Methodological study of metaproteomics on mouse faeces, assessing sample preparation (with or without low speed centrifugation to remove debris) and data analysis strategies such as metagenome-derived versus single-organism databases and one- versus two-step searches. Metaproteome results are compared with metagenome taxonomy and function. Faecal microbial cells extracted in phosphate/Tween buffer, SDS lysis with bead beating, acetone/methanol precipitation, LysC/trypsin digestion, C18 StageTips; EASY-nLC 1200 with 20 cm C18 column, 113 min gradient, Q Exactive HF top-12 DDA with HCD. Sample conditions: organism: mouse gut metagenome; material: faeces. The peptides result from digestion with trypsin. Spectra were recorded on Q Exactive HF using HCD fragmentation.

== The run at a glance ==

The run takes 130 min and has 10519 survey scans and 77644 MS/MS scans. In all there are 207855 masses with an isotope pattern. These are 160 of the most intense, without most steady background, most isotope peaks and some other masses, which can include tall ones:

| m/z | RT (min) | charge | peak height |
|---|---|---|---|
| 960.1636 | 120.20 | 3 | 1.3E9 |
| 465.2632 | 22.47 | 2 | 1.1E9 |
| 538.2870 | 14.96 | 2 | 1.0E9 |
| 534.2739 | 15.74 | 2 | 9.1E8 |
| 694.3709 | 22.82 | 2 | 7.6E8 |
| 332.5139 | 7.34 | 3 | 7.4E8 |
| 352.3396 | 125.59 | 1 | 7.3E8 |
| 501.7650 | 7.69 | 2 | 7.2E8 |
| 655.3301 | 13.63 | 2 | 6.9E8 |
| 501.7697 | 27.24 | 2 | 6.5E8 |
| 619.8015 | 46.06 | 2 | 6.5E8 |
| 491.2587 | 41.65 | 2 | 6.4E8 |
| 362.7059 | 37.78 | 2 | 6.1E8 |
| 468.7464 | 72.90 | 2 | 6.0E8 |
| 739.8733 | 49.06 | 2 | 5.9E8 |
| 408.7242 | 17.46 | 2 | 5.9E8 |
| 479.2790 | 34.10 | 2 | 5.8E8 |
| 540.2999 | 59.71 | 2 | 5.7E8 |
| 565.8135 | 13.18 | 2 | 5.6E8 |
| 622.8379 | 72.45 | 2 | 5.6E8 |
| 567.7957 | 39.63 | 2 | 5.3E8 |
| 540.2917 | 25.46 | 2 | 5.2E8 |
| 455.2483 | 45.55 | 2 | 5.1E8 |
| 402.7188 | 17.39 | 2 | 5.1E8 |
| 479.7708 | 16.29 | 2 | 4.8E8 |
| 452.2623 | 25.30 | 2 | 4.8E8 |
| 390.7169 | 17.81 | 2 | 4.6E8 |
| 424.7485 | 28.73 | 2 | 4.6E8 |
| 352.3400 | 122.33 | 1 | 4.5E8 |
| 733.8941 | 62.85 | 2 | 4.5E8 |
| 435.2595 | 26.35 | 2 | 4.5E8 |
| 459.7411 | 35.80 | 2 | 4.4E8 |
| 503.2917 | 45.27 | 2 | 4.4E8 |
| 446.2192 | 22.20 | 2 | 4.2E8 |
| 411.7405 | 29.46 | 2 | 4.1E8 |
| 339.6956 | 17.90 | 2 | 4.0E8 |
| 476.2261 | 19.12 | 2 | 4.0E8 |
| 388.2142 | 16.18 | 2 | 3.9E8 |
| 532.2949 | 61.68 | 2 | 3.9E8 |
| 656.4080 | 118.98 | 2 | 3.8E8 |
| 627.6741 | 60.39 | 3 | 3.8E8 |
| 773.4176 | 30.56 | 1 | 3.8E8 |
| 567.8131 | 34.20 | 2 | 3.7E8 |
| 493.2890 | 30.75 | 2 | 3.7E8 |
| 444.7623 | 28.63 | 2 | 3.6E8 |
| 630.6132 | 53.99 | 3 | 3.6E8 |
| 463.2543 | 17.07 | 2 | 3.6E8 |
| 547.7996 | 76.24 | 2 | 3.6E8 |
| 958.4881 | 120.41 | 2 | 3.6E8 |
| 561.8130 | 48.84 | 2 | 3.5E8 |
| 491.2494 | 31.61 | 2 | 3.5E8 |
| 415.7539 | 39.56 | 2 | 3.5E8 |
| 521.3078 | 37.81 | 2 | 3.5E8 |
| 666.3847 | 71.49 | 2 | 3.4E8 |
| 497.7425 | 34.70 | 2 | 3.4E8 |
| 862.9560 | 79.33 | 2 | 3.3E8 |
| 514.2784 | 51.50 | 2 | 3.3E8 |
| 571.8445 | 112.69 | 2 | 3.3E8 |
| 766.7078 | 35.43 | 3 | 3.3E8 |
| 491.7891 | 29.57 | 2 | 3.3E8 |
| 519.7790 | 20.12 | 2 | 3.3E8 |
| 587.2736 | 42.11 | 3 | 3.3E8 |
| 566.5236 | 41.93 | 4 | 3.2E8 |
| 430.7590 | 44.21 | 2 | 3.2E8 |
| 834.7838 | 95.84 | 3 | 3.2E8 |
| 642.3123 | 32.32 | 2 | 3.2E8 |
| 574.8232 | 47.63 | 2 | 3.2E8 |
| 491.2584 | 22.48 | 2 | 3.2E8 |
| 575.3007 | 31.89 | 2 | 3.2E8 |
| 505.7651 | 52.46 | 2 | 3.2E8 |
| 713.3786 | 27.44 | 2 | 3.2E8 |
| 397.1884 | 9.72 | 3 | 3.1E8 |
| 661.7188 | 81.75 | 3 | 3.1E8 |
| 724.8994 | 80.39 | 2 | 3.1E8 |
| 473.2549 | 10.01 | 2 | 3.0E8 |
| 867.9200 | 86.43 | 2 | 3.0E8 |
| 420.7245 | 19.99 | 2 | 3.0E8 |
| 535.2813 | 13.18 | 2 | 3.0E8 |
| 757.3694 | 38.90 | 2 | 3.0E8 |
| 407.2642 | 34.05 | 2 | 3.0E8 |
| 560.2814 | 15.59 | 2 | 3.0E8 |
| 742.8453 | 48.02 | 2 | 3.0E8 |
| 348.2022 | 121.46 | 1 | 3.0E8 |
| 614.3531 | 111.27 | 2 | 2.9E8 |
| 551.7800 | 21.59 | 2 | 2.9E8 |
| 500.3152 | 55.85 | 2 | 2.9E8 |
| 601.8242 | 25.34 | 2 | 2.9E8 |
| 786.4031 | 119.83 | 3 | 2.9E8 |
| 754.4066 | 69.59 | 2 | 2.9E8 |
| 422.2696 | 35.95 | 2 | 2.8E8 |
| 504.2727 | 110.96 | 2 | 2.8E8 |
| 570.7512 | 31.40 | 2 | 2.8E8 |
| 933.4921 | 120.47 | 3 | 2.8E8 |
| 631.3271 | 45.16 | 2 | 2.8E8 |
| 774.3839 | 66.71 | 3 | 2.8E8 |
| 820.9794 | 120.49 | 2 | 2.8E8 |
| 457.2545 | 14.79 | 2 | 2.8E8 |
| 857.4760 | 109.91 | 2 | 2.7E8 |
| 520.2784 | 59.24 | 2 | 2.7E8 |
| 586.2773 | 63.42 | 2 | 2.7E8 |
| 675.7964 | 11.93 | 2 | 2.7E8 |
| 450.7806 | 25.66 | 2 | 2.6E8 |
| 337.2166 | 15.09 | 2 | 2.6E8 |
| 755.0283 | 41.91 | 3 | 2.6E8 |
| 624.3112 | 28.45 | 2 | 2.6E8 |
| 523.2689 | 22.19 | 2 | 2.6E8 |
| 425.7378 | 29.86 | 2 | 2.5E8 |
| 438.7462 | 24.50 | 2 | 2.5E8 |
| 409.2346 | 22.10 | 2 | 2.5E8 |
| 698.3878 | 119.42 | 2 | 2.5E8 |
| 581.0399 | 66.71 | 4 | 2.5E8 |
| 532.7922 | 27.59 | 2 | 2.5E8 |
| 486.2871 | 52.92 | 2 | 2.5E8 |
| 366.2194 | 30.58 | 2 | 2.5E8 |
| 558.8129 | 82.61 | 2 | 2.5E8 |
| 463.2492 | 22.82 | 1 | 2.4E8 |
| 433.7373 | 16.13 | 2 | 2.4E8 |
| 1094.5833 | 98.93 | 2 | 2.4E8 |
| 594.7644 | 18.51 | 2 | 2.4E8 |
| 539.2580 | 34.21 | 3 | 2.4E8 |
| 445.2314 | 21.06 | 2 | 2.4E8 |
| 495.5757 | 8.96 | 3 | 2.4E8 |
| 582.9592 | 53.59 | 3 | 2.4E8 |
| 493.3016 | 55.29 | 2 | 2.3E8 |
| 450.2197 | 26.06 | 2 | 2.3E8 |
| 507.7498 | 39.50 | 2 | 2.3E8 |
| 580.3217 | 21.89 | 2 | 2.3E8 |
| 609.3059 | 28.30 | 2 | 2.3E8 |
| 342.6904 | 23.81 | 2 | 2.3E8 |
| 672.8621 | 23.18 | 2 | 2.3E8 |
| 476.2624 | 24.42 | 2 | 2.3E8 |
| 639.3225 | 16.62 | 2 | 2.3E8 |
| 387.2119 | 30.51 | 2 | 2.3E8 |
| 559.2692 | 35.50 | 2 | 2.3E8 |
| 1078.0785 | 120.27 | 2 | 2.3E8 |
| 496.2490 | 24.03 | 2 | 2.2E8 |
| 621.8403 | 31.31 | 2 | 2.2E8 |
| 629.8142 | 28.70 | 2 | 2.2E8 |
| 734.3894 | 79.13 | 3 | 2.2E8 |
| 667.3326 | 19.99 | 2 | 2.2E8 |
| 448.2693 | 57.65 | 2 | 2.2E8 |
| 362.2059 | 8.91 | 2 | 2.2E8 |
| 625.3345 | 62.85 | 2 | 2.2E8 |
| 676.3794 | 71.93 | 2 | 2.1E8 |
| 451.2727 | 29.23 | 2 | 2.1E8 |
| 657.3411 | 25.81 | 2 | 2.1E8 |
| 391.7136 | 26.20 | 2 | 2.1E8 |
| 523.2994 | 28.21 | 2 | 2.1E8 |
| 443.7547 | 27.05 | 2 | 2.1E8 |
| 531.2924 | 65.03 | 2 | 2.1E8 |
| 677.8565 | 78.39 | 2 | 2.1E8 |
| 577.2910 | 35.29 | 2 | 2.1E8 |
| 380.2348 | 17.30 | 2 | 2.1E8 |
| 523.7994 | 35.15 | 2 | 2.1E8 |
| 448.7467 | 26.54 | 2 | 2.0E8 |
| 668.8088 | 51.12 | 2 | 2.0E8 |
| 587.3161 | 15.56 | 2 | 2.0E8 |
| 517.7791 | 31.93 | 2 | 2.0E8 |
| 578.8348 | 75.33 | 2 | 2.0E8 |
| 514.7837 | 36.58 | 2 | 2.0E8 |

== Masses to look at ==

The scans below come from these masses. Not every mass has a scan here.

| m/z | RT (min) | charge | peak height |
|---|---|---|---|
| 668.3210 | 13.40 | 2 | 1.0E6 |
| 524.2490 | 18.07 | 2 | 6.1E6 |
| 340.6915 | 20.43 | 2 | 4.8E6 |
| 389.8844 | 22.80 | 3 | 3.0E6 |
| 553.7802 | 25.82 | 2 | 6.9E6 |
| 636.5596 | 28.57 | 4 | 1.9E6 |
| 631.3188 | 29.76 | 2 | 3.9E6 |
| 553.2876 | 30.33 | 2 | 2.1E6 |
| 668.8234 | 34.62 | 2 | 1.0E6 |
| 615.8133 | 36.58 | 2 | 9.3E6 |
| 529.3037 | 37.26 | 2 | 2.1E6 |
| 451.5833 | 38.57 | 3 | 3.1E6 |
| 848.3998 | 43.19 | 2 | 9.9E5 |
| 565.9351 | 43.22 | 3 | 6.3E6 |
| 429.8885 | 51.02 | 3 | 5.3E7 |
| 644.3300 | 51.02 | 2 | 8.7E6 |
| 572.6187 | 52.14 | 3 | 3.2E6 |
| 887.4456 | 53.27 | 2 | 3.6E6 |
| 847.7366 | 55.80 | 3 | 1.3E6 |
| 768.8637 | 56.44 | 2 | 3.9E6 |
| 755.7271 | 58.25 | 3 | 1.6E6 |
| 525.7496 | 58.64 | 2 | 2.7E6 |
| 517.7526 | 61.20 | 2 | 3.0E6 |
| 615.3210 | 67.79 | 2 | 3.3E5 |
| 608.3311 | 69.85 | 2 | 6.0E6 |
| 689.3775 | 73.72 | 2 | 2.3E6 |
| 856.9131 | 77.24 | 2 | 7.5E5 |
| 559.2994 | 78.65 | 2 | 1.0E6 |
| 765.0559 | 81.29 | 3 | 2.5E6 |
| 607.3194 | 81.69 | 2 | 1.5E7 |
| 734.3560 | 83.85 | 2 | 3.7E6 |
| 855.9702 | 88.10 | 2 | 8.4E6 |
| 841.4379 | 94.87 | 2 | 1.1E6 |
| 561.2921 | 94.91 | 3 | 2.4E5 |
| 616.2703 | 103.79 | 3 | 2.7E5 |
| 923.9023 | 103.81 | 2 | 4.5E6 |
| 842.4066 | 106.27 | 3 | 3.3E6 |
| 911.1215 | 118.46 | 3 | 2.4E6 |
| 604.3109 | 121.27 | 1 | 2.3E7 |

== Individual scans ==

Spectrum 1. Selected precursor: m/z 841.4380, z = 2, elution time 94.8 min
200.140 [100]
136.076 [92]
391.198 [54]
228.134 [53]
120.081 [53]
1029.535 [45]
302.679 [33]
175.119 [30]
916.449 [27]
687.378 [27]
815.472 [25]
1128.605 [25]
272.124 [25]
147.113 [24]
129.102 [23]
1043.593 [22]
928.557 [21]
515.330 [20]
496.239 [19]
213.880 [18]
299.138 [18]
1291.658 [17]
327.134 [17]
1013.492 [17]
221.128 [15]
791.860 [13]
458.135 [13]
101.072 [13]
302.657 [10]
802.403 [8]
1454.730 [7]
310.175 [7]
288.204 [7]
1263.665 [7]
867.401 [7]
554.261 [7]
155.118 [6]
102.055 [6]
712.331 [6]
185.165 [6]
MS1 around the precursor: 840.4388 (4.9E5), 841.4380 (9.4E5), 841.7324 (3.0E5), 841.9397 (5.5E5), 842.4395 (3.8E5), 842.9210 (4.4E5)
Peak identities: y1 +R = 175.119; y2 +L = 288.204; y4 +NL = 515.330; y6 +GD = 687.378; y7 +D = 802.403; y8 +N = 916.449; y9 +L = 1029.535; y10 +V = 1128.605; y11 +Y = 1291.658; y12 +Y = 1454.730; b2 +NI = 228.134; b3 +Y = 391.198; b4 +Y = 554.261; a2 = 200.140; internal YY-CO = 299.138; internal YY = 327.134; imm. Y = 136.076
Proposed peptides:
1) NIYYVLNDGDNLLR | 0.90

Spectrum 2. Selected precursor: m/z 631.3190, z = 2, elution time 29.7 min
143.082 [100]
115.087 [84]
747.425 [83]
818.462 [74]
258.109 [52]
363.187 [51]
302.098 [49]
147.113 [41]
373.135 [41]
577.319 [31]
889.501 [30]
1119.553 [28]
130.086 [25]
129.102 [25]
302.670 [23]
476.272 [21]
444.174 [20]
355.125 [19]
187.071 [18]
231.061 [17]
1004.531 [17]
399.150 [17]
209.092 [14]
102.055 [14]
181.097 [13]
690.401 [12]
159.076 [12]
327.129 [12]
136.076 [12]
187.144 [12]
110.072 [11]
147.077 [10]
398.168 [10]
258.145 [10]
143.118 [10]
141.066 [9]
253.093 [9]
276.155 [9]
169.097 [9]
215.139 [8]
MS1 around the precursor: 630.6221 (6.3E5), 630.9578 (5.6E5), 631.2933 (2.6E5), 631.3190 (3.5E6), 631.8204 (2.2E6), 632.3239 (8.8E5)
Peak identities: y1 +K = 147.113; y2 +E = 276.155; y3 +S = 363.187; y4 +I = 476.272; y5 +T = 577.319; y6 +L = 690.401; y7 +G = 747.425; y8 +A = 818.462; y9 +A = 889.501; y10 +D = 1004.531; y11 +D = 1119.553; b2 +AA = 143.082; b3 +D = 258.109; b4 +D = 373.135; b5 +A = 444.174; y1-H2O = 129.102; y1-NH3 = 130.086; y2-H2O = 258.145; b4-H2O = 355.125; a2 = 115.087; internal AD-CO = 159.076; internal AD = 187.071; internal LT-CO = 187.144; internal LT = 215.139; internal DD = 231.061; internal ADD = 302.098; imm. E = 102.055
Proposed peptides:
1) AADDAAGLTISEK | 0.99

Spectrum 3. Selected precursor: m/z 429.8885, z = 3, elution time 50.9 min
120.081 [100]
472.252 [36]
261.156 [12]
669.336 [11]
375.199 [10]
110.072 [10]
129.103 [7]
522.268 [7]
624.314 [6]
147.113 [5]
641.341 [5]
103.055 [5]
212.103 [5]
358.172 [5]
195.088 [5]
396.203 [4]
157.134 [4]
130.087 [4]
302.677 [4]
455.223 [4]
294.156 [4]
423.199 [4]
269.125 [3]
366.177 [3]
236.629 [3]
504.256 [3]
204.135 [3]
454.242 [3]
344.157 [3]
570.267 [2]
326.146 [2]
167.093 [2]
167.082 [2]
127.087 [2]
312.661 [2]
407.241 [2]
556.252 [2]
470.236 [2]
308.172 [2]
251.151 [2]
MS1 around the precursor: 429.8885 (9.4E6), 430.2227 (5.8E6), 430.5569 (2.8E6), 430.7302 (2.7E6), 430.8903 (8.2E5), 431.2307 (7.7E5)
Peak identities: y1 +K = 147.113; y2 +G = 204.135; y3 +G = 261.156; y4 +N = 375.199; y5 +P = 472.252; y5 2+ = 236.629; b3 +VGH = 294.156; b4 +L = 407.241; b5 +D = 522.268; b6 +F = 669.336; y1-NH3 = 130.087; y4-NH3 = 358.172; y5-NH3 = 455.223; b5-H2O = 504.256; a2 = 129.103; a6 = 641.341; internal GH-CO = 167.093; internal GH = 195.088; internal PN = 212.103; internal HL = 251.151; internal PNG = 269.125; internal GHL = 308.172; internal PNGG = 326.146; internal HLD = 366.177; internal GHLD = 423.199; imm. H = 110.072; imm. F = 120.081
Proposed peptides:
1) VGHLDFFPNGGK | 0.99

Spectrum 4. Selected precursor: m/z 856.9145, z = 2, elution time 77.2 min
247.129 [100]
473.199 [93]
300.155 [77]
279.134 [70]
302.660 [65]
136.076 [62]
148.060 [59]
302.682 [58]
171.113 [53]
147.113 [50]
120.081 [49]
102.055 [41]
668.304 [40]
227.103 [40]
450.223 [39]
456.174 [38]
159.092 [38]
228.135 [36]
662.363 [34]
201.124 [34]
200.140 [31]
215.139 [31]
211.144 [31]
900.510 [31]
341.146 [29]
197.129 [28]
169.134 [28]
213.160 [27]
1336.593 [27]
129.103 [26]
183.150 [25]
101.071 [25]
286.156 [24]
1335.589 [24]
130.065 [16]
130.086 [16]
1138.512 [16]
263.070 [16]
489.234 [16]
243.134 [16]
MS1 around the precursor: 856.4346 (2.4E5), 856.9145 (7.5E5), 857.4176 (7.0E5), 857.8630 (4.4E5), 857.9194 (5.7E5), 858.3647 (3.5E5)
Peak identities: y1 +E = 148.060; y2 +V = 247.129; b2 +LG = 171.113; b3 +E = 300.155; b10 = 1138.512; b12-H2O = 1335.589; b12-H2O 2+ = 668.304; imm. E = 102.055; imm. W = 159.092; b12-H2O 13C = 1336.593
Proposed peptides:
1) LGEIEDTHGWNTIVE | 0.85

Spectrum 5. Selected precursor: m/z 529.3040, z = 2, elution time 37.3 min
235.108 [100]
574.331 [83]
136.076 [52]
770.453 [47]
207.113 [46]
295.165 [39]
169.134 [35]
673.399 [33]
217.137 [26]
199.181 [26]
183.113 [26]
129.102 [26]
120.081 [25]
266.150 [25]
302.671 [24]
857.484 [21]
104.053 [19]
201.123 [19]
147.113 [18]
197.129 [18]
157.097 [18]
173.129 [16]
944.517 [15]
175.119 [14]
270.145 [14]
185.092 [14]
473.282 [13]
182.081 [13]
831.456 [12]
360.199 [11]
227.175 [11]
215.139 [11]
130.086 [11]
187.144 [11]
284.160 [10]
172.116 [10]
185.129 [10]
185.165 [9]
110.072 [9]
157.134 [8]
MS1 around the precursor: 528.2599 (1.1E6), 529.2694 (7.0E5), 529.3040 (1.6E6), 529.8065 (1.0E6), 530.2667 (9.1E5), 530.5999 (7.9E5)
Peak identities: y1 +R = 175.119; y3 +NA = 360.199; y4 +L = 473.282; y5 +T = 574.331; y6 +V = 673.399; y7 +P = 770.453; y8 +S = 857.484; y9 +S = 944.517; b2 +LS = 201.123; b2-H2O = 183.113; b3-H2O = 270.145; a2 = 173.129; internal SPV-H2O = 266.150; internal SPV = 284.160
Proposed peptides:
1) LSSPVTLNAR | 0.99

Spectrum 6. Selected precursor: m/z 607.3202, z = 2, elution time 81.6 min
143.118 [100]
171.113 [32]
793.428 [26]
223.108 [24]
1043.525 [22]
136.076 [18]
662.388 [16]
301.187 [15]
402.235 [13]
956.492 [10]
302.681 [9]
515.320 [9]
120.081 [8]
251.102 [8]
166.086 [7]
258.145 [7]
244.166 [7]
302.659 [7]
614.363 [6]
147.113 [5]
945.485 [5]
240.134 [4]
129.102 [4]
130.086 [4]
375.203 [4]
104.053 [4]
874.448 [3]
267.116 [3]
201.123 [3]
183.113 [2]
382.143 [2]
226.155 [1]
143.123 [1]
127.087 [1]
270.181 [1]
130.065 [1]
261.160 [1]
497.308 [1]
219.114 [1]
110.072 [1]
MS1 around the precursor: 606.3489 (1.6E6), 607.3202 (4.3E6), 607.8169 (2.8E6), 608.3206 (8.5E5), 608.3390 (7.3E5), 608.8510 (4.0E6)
Peak identities: y1 +K = 147.113; y2 +P = 244.166; y3 +G = 301.187; y4 +T = 402.235; y5 +L = 515.320; y6 +F = 662.388; y7 +M = 793.428; y8 +Y = 956.492; y9 +S = 1043.525; b2 +GI = 171.113; b3 +S = 258.145; y1-H2O = 129.102; y1-NH3 = 130.086; y2-H2O = 226.155; y5-H2O = 497.308; b3-H2O = 240.134; a2 = 143.118; internal IS-H2O = 183.113; internal IS = 201.123; internal SY-CO = 223.108; internal SY = 251.102; internal FL = 261.160; internal SYM = 382.143; imm. M = 104.053; imm. F = 120.081; imm. Y = 136.076
Proposed peptides:
1) GISYMFLTGPK | 0.99

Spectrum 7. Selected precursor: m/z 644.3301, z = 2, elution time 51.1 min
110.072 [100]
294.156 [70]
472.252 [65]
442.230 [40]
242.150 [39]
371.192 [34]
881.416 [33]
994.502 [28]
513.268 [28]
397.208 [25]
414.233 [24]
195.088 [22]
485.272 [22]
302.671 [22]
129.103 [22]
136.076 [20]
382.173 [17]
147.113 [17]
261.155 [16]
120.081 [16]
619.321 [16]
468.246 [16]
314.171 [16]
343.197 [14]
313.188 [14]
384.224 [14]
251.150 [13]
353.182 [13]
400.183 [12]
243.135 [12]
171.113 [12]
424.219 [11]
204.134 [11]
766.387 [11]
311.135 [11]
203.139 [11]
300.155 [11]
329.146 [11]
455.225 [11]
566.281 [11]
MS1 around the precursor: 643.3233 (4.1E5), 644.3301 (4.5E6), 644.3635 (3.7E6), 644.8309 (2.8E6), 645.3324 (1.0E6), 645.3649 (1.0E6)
The same neutral mass as scan 3, at another charge and at about the same time. Recurring here: scan 3's b3, y1, y2, y3 and y5.
Peak identities: y1 +K = 147.113; y2 +G = 204.134; y3 +G = 261.155; y5 +PN = 472.252; y6 +F = 619.321; y7 +F = 766.387; y8 +D = 881.416; y9 +L = 994.502; y10 2+ +H = 566.281; b3 +VGH = 294.156; y5-NH3 = 455.225; a2 = 129.103; internal GH = 195.088; internal HL = 251.150; imm. H = 110.072; imm. F = 120.081
Proposed peptides:
1) VGHLDFFPNGGK | 0.99

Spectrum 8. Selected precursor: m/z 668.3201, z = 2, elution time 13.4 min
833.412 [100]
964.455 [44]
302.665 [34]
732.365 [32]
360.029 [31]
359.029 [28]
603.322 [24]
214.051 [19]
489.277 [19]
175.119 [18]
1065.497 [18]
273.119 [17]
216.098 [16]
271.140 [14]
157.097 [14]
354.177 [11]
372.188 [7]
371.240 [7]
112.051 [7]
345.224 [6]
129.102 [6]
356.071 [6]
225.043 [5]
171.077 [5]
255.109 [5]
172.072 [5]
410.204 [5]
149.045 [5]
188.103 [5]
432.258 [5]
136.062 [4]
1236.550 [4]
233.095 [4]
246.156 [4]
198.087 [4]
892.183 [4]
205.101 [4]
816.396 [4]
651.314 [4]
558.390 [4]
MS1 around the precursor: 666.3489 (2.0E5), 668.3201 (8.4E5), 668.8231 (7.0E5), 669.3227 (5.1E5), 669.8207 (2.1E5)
Peak identities: y1 +R = 175.119; y2 +A = 246.156; y3 +V = 345.224; y4 +S = 432.258; y5 +G = 489.277; y6 +N = 603.322; y7 +E = 732.365; y8 +T = 833.412; y9 +M = 964.455; y10 +T = 1065.497; b2 +VG = 157.097; b3 +N = 271.140; b4 +T = 372.188; b4-H2O = 354.177; a2 = 129.102; internal GN = 172.072; internal NT-CO = 188.103; internal NT-H2O = 198.087; internal TM-CO = 205.101; internal NT = 216.098; internal TM = 233.095; internal GNT-H2O = 255.109; internal GNT = 273.119
Proposed peptides:
1) VGNTMTENGSVAR | 0.99

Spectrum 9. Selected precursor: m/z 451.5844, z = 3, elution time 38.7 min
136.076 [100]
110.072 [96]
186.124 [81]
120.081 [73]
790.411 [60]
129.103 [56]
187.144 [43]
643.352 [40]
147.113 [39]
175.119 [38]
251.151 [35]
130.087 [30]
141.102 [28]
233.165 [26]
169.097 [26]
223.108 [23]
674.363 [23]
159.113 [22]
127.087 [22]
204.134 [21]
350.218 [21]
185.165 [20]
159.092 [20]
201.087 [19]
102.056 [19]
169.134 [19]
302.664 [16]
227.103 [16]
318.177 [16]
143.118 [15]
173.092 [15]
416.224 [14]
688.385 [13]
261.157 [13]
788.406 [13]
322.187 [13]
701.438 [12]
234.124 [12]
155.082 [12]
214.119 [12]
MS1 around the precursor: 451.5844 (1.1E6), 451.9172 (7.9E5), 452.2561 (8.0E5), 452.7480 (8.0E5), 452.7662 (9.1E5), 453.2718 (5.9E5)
Peak identities: y1 +K = 147.113; y2 +G = 204.134; y3 +N = 318.177; y7 = 790.411; b2 +NV = 214.119; y1-H2O = 129.103; y1-NH3 = 130.087; b6-NH3 = 643.352; a2 = 186.124; internal PE = 227.103; internal LH = 251.151; internal VLH = 350.218; imm. E = 102.056; imm. H = 110.072; imm. F = 120.081
Proposed peptides:
1) NVVLHPEFVNGK | 0.90

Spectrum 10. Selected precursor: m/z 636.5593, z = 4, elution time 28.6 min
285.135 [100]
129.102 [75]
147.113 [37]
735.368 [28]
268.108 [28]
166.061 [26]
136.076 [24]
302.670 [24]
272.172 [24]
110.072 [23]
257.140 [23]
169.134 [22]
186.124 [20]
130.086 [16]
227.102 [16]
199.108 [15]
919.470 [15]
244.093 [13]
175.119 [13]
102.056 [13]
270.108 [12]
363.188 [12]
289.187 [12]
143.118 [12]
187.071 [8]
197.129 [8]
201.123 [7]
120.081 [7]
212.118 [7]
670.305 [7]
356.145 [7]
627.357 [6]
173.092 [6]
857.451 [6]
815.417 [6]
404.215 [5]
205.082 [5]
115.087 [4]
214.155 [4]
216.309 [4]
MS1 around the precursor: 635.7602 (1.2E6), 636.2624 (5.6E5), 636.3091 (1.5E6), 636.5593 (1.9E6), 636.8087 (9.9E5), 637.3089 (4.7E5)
Peak identities: y1 +K = 147.113; y3 +AA = 289.187; y4 +D = 404.215; y7 +PAY = 735.368; b2 +FH = 285.135; y1-H2O = 129.102; y1-NH3 = 130.086; y2-NH3 = 201.123; a2 = 257.140; internal PV-CO = 169.134; internal GK = 186.124; internal EG = 187.071; internal PV = 197.129; internal PE-CO = 199.108; internal PE = 227.102; internal PEE = 356.145; internal PEEEGK = 670.305; imm. E = 102.056; imm. H = 110.072; imm. F = 120.081; imm. Y = 136.076
Proposed peptides:
1) FHPEEEGKPVGIDKEDPAYDAAK selected as M+1 | 0.60

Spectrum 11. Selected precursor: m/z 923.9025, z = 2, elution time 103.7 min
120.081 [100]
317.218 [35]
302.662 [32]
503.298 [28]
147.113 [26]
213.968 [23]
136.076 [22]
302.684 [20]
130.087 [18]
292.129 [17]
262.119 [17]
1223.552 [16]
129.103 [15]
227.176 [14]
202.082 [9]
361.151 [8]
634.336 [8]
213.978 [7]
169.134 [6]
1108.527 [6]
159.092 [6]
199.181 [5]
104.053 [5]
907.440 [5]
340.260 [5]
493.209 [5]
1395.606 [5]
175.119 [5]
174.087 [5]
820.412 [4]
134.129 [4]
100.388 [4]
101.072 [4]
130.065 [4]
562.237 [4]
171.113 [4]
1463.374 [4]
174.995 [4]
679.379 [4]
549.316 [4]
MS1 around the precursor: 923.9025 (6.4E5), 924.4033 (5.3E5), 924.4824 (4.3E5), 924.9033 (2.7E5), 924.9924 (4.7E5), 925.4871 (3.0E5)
Peak identities: y1 +K = 147.113; y3 +GL = 317.218; y4 +W = 503.298; y5 +M = 634.336; y6 +W = 820.412; y7 +S = 907.440; y9 +NS = 1108.527; y10 +D = 1223.552; b3 +SGF = 292.129; b5 +NS = 493.209; y1-H2O = 129.103; y1-NH3 = 130.087; internal GL = 171.113; internal NS-CO = 174.087; internal NS = 202.082; internal FN = 262.119; internal SSW = 361.151; imm. M = 104.053; imm. F = 120.081; imm. W = 159.092
Proposed peptides:
1) SGFNSMDNSSWMWGLK | 0.99

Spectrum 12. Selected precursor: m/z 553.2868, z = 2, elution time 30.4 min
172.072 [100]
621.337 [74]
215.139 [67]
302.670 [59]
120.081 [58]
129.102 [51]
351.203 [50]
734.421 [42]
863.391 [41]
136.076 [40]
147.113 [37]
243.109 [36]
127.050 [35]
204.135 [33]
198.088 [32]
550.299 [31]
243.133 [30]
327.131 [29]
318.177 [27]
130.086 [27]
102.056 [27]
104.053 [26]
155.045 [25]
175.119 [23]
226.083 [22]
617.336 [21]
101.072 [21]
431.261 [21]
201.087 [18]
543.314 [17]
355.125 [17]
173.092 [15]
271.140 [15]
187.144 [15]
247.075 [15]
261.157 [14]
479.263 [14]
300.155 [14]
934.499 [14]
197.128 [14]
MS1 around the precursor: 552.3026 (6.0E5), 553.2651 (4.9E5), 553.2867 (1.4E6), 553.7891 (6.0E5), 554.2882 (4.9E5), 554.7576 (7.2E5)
Peak identities: y1 +K = 147.113; y2 +G = 204.135; y3 +F = 351.203; y4 +Q = 479.263; y5 +A = 550.299; y6 +A = 621.337; y7 +I = 734.421; y9 +AE = 934.499; b2 +GN = 172.072; b3 +A = 243.109; y1-H2O = 129.102; y1-NH3 = 130.086; b2-NH3 = 155.045; b3-NH3 = 226.083; b4-NH3 = 355.125; internal AE-CO = 173.092; internal AE = 201.087; internal EI-CO = 215.139; internal EI = 243.133; internal AAQ = 271.140; imm. Q = 101.072; imm. E = 102.056; imm. F = 120.081
Proposed peptides:
1) GNAEIAAQFGK | 0.99

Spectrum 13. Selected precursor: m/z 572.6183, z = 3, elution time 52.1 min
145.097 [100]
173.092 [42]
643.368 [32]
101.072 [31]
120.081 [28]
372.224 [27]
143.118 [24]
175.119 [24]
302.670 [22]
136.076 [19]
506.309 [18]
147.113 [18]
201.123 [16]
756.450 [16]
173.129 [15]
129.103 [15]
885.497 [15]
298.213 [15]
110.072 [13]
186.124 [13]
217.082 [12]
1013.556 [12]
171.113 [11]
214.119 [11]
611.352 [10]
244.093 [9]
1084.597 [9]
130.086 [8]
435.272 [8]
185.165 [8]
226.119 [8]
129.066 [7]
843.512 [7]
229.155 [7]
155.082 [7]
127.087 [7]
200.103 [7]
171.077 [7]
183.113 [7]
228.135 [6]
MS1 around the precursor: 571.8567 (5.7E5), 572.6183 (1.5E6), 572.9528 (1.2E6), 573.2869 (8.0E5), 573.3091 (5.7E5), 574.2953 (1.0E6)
Peak identities: y1 +R = 175.119; y3 +FI = 435.272; y4 +A = 506.309; y5 +H = 643.368; y6 +I = 756.450; y7 +E = 885.497; y8 +Q = 1013.556; y9 +A = 1084.597; b2 +TA = 173.092; b2-H2O = 155.082; a2 = 145.097; internal QA = 200.103; internal TD = 217.082; internal DQ = 244.093; imm. Q = 101.072; imm. H = 110.072; imm. F = 120.081
Proposed peptides:
1) TATDDQAQEIHAFIR | 0.99

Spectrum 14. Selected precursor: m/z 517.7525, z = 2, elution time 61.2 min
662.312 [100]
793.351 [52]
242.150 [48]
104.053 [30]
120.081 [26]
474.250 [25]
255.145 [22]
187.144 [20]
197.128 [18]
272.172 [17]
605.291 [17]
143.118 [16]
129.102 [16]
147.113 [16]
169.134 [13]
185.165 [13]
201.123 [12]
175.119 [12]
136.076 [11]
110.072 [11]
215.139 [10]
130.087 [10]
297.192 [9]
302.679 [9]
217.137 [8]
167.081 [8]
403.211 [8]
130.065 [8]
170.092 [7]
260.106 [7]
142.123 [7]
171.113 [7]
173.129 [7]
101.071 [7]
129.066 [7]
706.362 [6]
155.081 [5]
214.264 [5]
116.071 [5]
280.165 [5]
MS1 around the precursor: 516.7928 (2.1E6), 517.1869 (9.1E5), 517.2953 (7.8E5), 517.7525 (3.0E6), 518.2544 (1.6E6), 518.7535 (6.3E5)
Peak identities: y1 +R = 175.119; y2 +P = 272.172; y3 +M = 403.211; y4 +A = 474.250; y5 +M = 605.291; y6 +G = 662.312; y7 +M = 793.351; b2 +AG = 129.066; b3 +L = 242.150; y2-NH3 = 255.145; a2 = 101.071; internal GL-CO = 143.118; internal GL = 171.113; internal GMA = 260.106; imm. M = 104.053
Proposed peptides:
1) AGLMGMAMPR | 0.99

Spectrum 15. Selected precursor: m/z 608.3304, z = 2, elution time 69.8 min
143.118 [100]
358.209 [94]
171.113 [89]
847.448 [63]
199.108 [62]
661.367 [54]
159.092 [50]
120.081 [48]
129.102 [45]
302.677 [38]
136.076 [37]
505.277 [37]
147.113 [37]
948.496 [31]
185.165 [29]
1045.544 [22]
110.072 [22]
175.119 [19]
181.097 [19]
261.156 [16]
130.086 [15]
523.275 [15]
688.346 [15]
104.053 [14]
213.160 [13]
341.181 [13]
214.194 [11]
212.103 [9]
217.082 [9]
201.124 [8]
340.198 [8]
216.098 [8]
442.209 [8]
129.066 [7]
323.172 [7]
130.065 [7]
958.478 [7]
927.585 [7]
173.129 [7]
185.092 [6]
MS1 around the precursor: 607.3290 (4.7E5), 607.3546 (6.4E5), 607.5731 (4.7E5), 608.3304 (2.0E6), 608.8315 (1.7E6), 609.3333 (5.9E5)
Peak identities: y1 +K = 147.113; y2 +N = 261.156; y3 +P = 358.209; y4 +F = 505.277; y5 2+ +V = 302.677; y6 +G = 661.367; y7 +W = 847.448; y8 +T = 948.496; y9 +P = 1045.544; y9 2+ = 523.275; b2 +AV = 171.113; y1-H2O = 129.102; y1-NH3 = 130.086; y3-H2O = 340.198; y3-NH3 = 341.181; a2 = 143.118; internal PT-H2O = 181.097; internal PT = 199.108; internal PN = 212.103; internal PTWG = 442.209; internal PTWGVF = 688.346; imm. F = 120.081; imm. W = 159.092
Proposed peptides:
1) AVPTWGVFPNK | 0.99

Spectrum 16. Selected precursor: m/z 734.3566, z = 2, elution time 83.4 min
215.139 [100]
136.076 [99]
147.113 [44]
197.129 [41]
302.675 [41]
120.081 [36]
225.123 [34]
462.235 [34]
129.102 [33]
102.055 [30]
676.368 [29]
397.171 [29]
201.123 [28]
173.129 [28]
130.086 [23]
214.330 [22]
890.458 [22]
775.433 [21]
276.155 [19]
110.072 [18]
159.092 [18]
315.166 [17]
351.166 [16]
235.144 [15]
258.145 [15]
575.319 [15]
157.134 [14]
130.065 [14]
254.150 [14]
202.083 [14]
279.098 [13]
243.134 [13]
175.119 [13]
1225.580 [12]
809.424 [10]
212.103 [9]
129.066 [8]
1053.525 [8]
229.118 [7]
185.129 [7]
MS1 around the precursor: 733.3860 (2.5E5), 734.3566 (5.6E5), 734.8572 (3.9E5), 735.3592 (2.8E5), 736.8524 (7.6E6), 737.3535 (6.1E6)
Peak identities: y1 +K = 147.113; y2 +E = 276.155; y3 +W = 462.235; y4 +L = 575.319; y5 +T = 676.368; y6 +V = 775.433; y7 +D = 890.458; y8 +Y = 1053.525; y10 +GD = 1225.580; b2 +EL = 243.134; y1-H2O = 129.102; y1-NH3 = 130.086; y2-H2O = 258.145; b2-H2O = 225.123; b4-H2O = 397.171; a1 = 102.055; a2 = 215.139; internal VT-CO = 173.129; internal VT = 201.123; internal DY = 279.098; imm. Y = 136.076; imm. W = 159.092
Proposed peptides:
1) ELGDYDVTLWEK | 0.99

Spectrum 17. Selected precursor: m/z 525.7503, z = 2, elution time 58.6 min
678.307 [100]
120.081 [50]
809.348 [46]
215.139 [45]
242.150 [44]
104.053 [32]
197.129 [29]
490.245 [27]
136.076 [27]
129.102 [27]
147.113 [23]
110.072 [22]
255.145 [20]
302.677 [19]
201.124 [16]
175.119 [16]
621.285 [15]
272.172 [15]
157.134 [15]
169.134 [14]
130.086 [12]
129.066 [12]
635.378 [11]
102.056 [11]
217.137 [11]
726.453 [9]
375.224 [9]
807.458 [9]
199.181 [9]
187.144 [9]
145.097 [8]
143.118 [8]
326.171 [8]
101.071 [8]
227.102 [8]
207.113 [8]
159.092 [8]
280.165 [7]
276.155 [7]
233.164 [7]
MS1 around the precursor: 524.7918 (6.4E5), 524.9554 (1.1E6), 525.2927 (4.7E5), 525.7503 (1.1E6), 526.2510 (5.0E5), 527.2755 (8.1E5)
Relative to scan 14, this peptide measures about 16.00 Da heavier. Recurring here: scan 14's b2, b3, y1 and y2. Shifted by that mass: that scan's y4 to 490.245, y5 to 621.285, y6 to 678.307, y7 to 809.348.
Peak identities: y1 +R = 175.119; y2 +P = 272.172; y4 +AM(ox) = 490.245; y5 +M = 621.285; y6 +G = 678.307; y7 +M = 809.348; b2 +AG = 129.066; b3 +L = 242.150; y2-NH3 = 255.145; a2 = 101.071; imm. M = 104.053
Proposed peptides:
1) AGLMGMAM(ox)PR | 0.95

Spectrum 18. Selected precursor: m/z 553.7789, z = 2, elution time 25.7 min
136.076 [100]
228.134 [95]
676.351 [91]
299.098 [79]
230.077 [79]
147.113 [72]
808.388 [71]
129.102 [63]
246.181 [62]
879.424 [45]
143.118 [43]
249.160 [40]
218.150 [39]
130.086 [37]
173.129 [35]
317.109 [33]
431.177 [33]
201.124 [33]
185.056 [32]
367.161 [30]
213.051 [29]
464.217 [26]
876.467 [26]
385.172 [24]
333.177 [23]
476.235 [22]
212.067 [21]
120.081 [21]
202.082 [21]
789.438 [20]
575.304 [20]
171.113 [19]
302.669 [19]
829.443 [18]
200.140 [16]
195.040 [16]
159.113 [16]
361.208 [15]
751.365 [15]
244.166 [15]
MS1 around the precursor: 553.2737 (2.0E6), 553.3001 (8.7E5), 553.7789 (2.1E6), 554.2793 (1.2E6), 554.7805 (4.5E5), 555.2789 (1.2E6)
Peak identities: y1 +K = 147.113; y2 +V = 246.181; y3 +D = 361.208; y4 +D = 476.235; y5 +V = 575.304; y6 +T = 676.351; y7 +I = 789.438; y8 +S = 876.467; b2 +DN = 230.077; b3 +S = 317.109; y1-H2O = 129.102; y1-NH3 = 130.086; b2-H2O = 212.067; b2-NH3 = 213.051; b3-H2O = 299.098; a2 = 202.082; internal SI-CO = 173.129; internal SI = 201.124; internal TVDD = 431.177
Proposed peptides:
1) DNSITVDDVK selected as M+1 | 0.99

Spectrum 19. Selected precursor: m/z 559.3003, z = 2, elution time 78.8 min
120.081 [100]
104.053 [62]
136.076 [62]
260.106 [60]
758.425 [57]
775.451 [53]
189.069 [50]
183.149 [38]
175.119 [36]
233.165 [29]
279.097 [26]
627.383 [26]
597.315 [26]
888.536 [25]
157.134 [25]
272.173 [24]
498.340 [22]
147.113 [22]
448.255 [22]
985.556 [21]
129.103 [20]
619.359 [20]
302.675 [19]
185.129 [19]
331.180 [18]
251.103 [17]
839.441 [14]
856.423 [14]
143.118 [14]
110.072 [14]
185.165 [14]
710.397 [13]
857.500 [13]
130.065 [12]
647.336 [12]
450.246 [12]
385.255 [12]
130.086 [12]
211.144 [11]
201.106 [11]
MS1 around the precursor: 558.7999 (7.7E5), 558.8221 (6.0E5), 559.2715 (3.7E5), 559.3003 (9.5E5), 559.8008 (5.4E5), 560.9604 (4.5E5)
Peak identities: y1 +R = 175.119; y2 +P = 272.173; y3 +I = 385.255; y4 +L = 498.340; y5 +E = 627.383; y6 +M = 758.425; y7 +V = 857.500; y9 +GA = 985.556; b2 +MG = 189.069; b3 +A = 260.106; imm. M = 104.053
Proposed peptides:
1) MGAVMELIPR selected as M+1 | 0.99

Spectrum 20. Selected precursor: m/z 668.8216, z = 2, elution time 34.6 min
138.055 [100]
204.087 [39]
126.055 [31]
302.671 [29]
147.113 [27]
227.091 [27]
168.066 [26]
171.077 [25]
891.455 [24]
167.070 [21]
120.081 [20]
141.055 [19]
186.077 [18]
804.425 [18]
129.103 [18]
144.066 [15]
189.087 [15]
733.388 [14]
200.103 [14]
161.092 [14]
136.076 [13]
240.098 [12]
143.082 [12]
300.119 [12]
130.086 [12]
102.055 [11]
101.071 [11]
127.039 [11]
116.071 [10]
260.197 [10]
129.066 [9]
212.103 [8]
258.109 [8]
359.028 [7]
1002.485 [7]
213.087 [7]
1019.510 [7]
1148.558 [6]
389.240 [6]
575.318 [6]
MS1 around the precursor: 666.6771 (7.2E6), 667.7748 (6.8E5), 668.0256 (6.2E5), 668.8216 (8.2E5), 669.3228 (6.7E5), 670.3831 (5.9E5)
Peak identities: y1 +K = 147.113; y2 +L = 260.197; y3 +E = 389.240; y4 +W = 575.318; y6 +GT = 733.388; y7 +A = 804.425; y8 +S = 891.455; y9 +Q = 1019.510; y10 +E = 1148.558; b2 +ST = 189.087; y1-H2O = 129.103; y1-NH3 = 130.086; y9-NH3 = 1002.485; b2-H2O = 171.077; b3-H2O = 300.119; a2 = 161.092; imm. Q = 101.071; imm. E = 102.055
Proposed peptides:
1) STEQSAGTWELK | 0.99

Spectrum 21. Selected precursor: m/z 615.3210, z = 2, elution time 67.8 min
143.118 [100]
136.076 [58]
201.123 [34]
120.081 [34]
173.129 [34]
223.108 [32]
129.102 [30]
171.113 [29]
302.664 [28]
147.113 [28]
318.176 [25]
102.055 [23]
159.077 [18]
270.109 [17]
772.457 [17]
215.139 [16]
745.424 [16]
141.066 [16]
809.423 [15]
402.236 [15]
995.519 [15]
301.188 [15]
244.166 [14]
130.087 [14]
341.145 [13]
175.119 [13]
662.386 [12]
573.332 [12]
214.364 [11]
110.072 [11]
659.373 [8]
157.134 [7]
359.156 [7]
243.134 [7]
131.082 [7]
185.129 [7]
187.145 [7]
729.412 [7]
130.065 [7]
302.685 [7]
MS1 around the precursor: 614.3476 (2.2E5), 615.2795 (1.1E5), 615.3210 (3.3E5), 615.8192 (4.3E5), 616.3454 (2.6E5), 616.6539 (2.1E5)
Relative to scan 6, this peptide measures about 16.00 Da heavier. The peaks in common include that scan's b2, y1, y2, y3, y4 and y6. Shifted by that mass: scan 6's y7 to 809.423.
Peak identities: y1 +K = 147.113; y2 +P = 244.166; y3 +G = 301.188; y4 +T = 402.236; y6 +FL = 662.386; y7 +M(ox) = 809.423; b2 +GI = 171.113; y1-H2O = 129.102; y1-NH3 = 130.087; y7-CH4SO = 745.424; y9-CH4SO = 995.519; a2 = 143.118; internal TG-CO = 131.082; internal TG-H2O = 141.066; internal TG = 159.077; internal IS-CO = 173.129; internal LT-CO = 187.145; internal IS = 201.123; internal LT = 215.139; imm. F = 120.081; imm. Y = 136.076
Proposed peptides:
1) GISYM(ox)FLTGPK | 0.90

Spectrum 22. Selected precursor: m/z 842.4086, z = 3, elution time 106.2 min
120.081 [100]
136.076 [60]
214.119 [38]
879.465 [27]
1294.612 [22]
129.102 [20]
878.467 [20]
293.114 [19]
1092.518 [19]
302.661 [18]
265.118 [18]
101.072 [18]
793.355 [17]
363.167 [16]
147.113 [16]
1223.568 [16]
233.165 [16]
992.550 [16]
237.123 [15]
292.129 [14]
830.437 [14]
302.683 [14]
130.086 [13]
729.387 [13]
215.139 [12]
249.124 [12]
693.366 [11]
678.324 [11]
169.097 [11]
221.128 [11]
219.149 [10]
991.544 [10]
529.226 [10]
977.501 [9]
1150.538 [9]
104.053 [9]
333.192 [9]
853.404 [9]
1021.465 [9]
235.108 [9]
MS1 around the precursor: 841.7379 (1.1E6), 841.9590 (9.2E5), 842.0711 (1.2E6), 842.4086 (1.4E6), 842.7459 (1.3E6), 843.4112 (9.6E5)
Peak identities: y1 +K = 147.113; y7 = 729.387; y8 +T = 830.437; y9 +F = 977.501; y10 +D = 1092.518; y11 +M = 1223.568; y12 +A = 1294.612; y14 2+ +YQ = 793.355; b3 +GGV = 214.119; y1-H2O = 129.102; y1-NH3 = 130.086; internal FT-CO = 221.128; internal AY = 235.108; internal TY-CO = 237.123; internal FT = 249.124; internal TY = 265.118; internal YQ = 292.129; internal YE = 293.114; internal AYQ = 363.167; imm. Q = 101.072; imm. M = 104.053; imm. F = 120.081; imm. Y = 136.076
Proposed peptides:
1) GGVFTYEIAYQAMDFTGHTSTVK selected as M+2 | 0.90

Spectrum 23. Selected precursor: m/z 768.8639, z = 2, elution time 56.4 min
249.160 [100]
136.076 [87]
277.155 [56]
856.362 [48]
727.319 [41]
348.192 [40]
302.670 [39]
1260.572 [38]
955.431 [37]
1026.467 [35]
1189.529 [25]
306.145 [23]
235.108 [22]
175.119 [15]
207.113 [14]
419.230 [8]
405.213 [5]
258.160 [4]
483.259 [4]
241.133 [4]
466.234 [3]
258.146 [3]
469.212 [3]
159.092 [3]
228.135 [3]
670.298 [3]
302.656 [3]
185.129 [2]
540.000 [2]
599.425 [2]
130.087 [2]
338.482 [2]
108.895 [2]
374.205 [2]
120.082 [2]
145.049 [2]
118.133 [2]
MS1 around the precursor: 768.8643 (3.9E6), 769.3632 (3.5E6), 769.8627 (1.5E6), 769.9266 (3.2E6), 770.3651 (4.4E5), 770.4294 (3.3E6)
Peak identities: y1 +R = 175.119; y5 = 670.298; y6 +G = 727.319; y7 +E = 856.362; y8 +V = 955.431; y9 +A = 1026.467; y10 +Y = 1189.529; y11 +A = 1260.572; b2 +YI = 277.155; b3 +A = 348.192; y8-H2O 2+ = 469.212; a2 = 249.160; internal IA = 185.129; internal AY-CO = 207.113; internal AY = 235.108; internal AYA = 306.145; internal AYAV = 405.213; internal IAYA = 419.230; imm. Y = 136.076
Proposed peptides:
1) YIAYAVEGSNYMR | 0.99

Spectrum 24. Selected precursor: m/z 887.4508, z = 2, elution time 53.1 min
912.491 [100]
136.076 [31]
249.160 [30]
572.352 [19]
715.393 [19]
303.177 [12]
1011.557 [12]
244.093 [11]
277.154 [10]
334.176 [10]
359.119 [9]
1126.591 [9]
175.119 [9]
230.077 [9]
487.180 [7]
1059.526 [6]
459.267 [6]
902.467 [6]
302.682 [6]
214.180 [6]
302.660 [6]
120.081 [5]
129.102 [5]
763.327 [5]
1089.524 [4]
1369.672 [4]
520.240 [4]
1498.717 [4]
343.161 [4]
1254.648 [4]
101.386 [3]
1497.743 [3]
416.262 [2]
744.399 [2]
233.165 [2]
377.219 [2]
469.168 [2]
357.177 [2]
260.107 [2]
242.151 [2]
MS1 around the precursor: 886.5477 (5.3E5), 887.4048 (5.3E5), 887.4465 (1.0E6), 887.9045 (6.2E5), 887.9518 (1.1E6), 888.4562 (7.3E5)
Peak identities: y1 +R = 175.119; y3 +GA = 303.177; y5 +GV = 459.267; y6 +I = 572.352; y8 +GD = 744.399; y10 +PA = 912.491; y11 +V = 1011.557; y12 +D = 1126.591; b2 +YI = 277.154; b3 +G = 334.176; a2 = 249.160; internal AGD = 244.093; internal GDIG = 343.161; internal AGDI = 357.177; imm. Y = 136.076
Proposed peptides:
1) YIGPDTDVPAGDIGVGAR selected as M+1 | 0.99

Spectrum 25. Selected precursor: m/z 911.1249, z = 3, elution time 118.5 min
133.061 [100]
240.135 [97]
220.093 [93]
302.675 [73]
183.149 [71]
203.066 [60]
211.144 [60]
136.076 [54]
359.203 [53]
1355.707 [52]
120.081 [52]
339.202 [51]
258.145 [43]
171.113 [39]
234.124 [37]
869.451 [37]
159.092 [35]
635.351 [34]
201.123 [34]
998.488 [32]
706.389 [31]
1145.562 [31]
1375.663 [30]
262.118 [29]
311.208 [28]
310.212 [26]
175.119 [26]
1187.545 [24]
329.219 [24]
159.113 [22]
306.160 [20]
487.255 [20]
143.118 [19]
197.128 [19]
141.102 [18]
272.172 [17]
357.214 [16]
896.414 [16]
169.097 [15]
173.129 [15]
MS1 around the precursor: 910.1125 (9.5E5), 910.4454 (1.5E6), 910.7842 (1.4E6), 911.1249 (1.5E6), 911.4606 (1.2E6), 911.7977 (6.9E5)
Peak identities: y1 +R = 175.119; y2 +P = 272.172; y3 +S = 359.203; y5 +YI = 635.351; y6 +A = 706.389; y7 +Y = 869.451; y8 +E = 998.488; y9 +F = 1145.562; y11 +PL = 1355.707; b2 +NF = 262.118; b13 = 1375.663; b11-H2O = 1187.545; a2 = 234.124; internal PLFE = 487.255; imm. F = 120.081; imm. Y = 136.076
Proposed peptides:
1) NFITAHAGYETVAPLFEYAYISPR selected as M+1 | 0.90

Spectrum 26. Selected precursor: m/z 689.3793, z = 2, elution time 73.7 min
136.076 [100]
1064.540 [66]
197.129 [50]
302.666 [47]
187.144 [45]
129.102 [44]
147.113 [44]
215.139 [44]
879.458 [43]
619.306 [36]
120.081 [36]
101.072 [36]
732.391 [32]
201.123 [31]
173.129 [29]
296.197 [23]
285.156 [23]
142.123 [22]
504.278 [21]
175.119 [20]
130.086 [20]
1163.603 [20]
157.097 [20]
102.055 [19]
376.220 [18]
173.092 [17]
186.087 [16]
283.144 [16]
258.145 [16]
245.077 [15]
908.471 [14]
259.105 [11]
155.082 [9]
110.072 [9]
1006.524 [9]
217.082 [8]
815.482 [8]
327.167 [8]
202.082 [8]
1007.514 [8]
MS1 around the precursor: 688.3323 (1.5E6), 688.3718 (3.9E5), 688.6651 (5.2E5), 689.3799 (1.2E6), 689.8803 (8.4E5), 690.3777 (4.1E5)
Peak identities: no ion series assigned
Proposed peptides: no reliable match

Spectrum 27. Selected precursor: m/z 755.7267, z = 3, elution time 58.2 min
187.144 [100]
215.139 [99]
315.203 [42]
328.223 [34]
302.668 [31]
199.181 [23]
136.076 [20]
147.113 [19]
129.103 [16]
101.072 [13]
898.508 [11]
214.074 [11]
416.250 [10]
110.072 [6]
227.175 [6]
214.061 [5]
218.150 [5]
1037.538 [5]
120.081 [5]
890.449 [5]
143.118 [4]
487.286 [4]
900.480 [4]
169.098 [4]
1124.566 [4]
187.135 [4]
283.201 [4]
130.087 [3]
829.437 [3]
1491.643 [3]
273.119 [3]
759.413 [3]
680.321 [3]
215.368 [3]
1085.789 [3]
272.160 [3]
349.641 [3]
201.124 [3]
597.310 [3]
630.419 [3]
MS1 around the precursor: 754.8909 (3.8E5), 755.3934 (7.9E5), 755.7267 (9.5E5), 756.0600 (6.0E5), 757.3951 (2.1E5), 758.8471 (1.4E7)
Peak identities: y1 +K = 147.113; y2 +A = 218.150; y3 +P = 315.203; y4 +T = 416.250; y5 +A = 487.286; y9 = 829.437; y10 +A = 900.480; y11 +H = 1037.538; y12 +S = 1124.566; b2 +TL = 215.139; b3 +L = 328.223; y1-H2O = 129.103; y1-NH3 = 130.087; y2-NH3 = 201.124; a2 = 187.144; internal PA = 169.098; internal LL-CO = 199.181; internal LL = 227.175; internal VAT = 272.160; internal GSQ = 273.119; imm. Q = 101.072; imm. H = 110.072; imm. Y = 136.076
Proposed peptides:
1) TLLIGSQYTYSHADAGVATPAK selected as M+1 | 0.98

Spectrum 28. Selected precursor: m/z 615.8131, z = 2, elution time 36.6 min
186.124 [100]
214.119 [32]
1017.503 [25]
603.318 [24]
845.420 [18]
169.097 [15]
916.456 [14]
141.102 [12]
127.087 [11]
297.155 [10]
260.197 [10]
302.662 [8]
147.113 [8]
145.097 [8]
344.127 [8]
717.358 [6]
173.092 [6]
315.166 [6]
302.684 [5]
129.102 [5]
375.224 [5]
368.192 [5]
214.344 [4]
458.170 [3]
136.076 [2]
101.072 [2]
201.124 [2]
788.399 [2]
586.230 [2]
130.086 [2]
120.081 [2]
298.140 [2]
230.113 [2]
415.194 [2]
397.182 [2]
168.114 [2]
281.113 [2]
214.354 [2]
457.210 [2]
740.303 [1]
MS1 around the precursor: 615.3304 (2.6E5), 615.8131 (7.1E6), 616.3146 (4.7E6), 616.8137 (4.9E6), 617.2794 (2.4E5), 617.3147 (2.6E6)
Peak identities: y1 +K = 147.113; y2 +L = 260.197; y3 +D = 375.224; y5 +PM = 603.318; y6 +N = 717.358; y7 +A = 788.399; y8 +G = 845.420; y9 +A = 916.456; y10 +T = 1017.503; b2 +NV = 214.119; b3 +T = 315.166; y1-H2O = 129.102; y1-NH3 = 130.086; b3-H2O = 297.155; b3-NH3 = 298.140; b4-H2O = 368.192; a2 = 186.124; internal TA-CO = 145.097; internal TA = 173.092; internal VT = 201.124; internal TAG = 230.113; internal PMD = 344.127; internal PMDL = 457.210; internal NPMD = 458.170
Proposed peptides:
1) NVTAGANPMDLK | 0.99

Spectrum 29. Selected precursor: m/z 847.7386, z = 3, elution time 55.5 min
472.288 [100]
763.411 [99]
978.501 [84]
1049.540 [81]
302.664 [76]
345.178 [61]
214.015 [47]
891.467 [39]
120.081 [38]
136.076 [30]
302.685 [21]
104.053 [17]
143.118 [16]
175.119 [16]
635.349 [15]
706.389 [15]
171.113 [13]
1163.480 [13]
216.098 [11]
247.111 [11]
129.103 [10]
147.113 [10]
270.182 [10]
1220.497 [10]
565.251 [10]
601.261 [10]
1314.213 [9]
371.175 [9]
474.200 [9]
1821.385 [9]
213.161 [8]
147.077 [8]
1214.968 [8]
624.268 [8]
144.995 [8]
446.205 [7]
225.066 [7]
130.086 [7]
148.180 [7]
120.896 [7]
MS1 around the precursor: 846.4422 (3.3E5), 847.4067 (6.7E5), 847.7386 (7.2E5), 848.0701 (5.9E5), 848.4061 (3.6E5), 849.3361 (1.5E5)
Peak identities: y1 +R = 175.119; y4 +PTV = 472.288; y5 +Y = 635.349; y6 +A = 706.389; y7 +G = 763.411; y8 +Q = 891.467; y9 +S = 978.501; y10 +A = 1049.540; b10 = 1163.480; b11 +G = 1220.497; internal GL-CO = 143.118; internal GL = 171.113; internal SQ = 216.098; imm. M = 104.053; imm. F = 120.081; imm. Y = 136.076
Proposed peptides:
1) MPDDRESNFAGTGLASQGAYPTVR selected as M+1 | 0.90

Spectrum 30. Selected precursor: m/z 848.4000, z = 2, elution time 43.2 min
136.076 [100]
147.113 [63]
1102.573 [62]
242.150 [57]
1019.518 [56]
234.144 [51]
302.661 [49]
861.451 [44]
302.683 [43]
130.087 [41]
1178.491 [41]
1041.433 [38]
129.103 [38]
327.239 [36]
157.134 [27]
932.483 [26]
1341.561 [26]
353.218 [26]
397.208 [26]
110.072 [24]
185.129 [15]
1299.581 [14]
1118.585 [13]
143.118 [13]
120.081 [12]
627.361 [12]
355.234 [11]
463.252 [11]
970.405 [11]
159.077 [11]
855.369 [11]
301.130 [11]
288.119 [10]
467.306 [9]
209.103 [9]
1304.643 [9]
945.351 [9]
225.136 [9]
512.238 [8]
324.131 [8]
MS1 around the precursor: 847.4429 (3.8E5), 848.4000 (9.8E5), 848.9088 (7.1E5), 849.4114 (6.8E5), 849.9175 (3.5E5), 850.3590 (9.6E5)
Peak identities: y1 +K = 147.113; y2 +S = 234.144; y3 +Y = 397.208; y4 +D = 512.238; y7 +VED = 855.369; y8 +D = 970.405; y9 +A = 1041.433; y10 +H = 1178.491; y11 +Y = 1341.561; b2 +AL = 185.129; b3 +G = 242.150; b4 +I = 355.234; b12 = 1299.581; y1-H2O = 129.103; y1-NH3 = 130.087; a2 = 157.134; a4 = 327.239; internal HA = 209.103; internal YH = 301.130; internal HAD = 324.131; imm. H = 110.072; imm. Y = 136.076
Proposed peptides:
1) ALGIYHADVEDDYSK | 0.99

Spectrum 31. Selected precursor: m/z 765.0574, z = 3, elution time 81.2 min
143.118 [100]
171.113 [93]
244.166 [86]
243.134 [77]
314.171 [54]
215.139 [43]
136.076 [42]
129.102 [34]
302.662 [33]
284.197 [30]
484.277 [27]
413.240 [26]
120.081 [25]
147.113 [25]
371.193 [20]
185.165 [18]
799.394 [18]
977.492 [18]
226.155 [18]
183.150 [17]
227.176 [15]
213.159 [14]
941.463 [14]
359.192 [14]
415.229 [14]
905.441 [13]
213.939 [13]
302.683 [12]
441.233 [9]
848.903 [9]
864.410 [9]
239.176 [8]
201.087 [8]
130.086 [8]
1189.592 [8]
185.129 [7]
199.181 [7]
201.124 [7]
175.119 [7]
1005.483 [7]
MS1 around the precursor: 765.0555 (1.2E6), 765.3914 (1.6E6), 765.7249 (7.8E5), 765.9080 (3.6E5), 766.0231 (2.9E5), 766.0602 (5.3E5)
Peak identities: y1 +K = 147.113; y2 +P = 244.166; y4 +GN = 415.229; y8 = 799.394; y11 +AYR = 1189.592; y16 2+ = 848.903; y17 2+ +L = 905.441; y19 2+ +EA = 1005.483; b2 +AV = 171.113; b3 +I = 284.197; b4 +E = 413.240; b5 +A = 484.277; y1-H2O = 129.102; y1-NH3 = 130.086; y2-H2O = 226.155; a2 = 143.118; internal AL = 185.129; internal VI-CO = 185.165; internal EA = 201.087; internal LS = 201.124; internal VI = 213.159; internal IE-CO = 215.139; internal IE = 243.134; internal IEA = 314.171; imm. F = 120.081; imm. Y = 136.076
Proposed peptides:
1) AVIEALSDSFAAYRPASEGNPK | 0.90

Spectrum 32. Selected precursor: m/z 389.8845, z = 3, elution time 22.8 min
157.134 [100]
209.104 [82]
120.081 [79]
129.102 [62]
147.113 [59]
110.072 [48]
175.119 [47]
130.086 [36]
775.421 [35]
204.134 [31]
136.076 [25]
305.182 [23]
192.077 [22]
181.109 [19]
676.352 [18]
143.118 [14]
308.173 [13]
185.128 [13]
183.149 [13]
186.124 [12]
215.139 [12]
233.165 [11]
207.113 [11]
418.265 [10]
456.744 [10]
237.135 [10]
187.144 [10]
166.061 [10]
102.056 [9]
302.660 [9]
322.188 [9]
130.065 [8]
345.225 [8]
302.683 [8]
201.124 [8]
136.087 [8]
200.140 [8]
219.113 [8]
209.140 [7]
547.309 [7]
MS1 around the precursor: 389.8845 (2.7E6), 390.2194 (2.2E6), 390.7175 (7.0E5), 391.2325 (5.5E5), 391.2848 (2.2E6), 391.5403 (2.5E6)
Peak identities: no ion series assigned
Proposed peptides: unidentified

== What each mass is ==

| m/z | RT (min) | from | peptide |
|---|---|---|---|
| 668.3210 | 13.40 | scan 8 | VGNTMTENGSVAR |
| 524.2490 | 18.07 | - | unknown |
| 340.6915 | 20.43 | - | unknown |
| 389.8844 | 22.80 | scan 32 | unknown |
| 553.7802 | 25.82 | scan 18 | DNSITVDDVK selected as M+1 |
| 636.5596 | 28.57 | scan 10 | FHPEEEGKPVGIDKEDPAYDAAK selected as M+1 (uncertain) |
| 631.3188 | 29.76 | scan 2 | AADDAAGLTISEK |
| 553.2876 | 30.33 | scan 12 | GNAEIAAQFGK |
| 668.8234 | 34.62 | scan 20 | STEQSAGTWELK |
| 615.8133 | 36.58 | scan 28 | NVTAGANPMDLK |
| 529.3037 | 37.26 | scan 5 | LSSPVTLNAR |
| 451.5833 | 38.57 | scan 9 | NVVLHPEFVNGK |
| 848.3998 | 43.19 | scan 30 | ALGIYHADVEDDYSK |
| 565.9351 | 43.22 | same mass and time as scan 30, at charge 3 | ALGIYHADVEDDYSK |
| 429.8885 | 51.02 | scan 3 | VGHLDFFPNGGK |
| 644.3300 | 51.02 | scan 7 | VGHLDFFPNGGK |
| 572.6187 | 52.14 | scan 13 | TATDDQAQEIHAFIR |
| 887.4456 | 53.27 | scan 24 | YIGPDTDVPAGDIGVGAR selected as M+1 |
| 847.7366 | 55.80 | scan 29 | MPDDRESNFAGTGLASQGAYPTVR selected as M+1 |
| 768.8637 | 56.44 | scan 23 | YIAYAVEGSNYMR |
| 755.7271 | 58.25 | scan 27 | TLLIGSQYTYSHADAGVATPAK selected as M+1 |
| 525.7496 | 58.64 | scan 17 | AGLMGMAM(ox)PR |
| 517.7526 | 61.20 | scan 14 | AGLMGMAMPR |
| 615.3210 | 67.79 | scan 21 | GISYM(ox)FLTGPK |
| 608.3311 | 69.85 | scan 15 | AVPTWGVFPNK |
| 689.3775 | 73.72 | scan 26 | unknown |
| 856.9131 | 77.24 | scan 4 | LGEIEDTHGWNTIVE |
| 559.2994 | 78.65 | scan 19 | MGAVMELIPR selected as M+1 |
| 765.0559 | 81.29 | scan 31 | AVIEALSDSFAAYRPASEGNPK |
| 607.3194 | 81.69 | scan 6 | GISYMFLTGPK |
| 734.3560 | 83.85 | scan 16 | ELGDYDVTLWEK |
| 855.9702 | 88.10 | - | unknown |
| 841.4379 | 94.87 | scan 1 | NIYYVLNDGDNLLR |
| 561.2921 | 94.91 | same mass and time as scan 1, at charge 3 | NIYYVLNDGDNLLR |
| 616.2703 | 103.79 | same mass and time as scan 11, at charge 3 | SGFNSMDNSSWMWGLK |
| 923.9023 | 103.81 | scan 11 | SGFNSMDNSSWMWGLK |
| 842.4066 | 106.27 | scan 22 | GGVFTYEIAYQAMDFTGHTSTVK selected as M+2 |
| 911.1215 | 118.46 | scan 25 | NFITAHAGYETVAPLFEYAYISPR selected as M+1 |
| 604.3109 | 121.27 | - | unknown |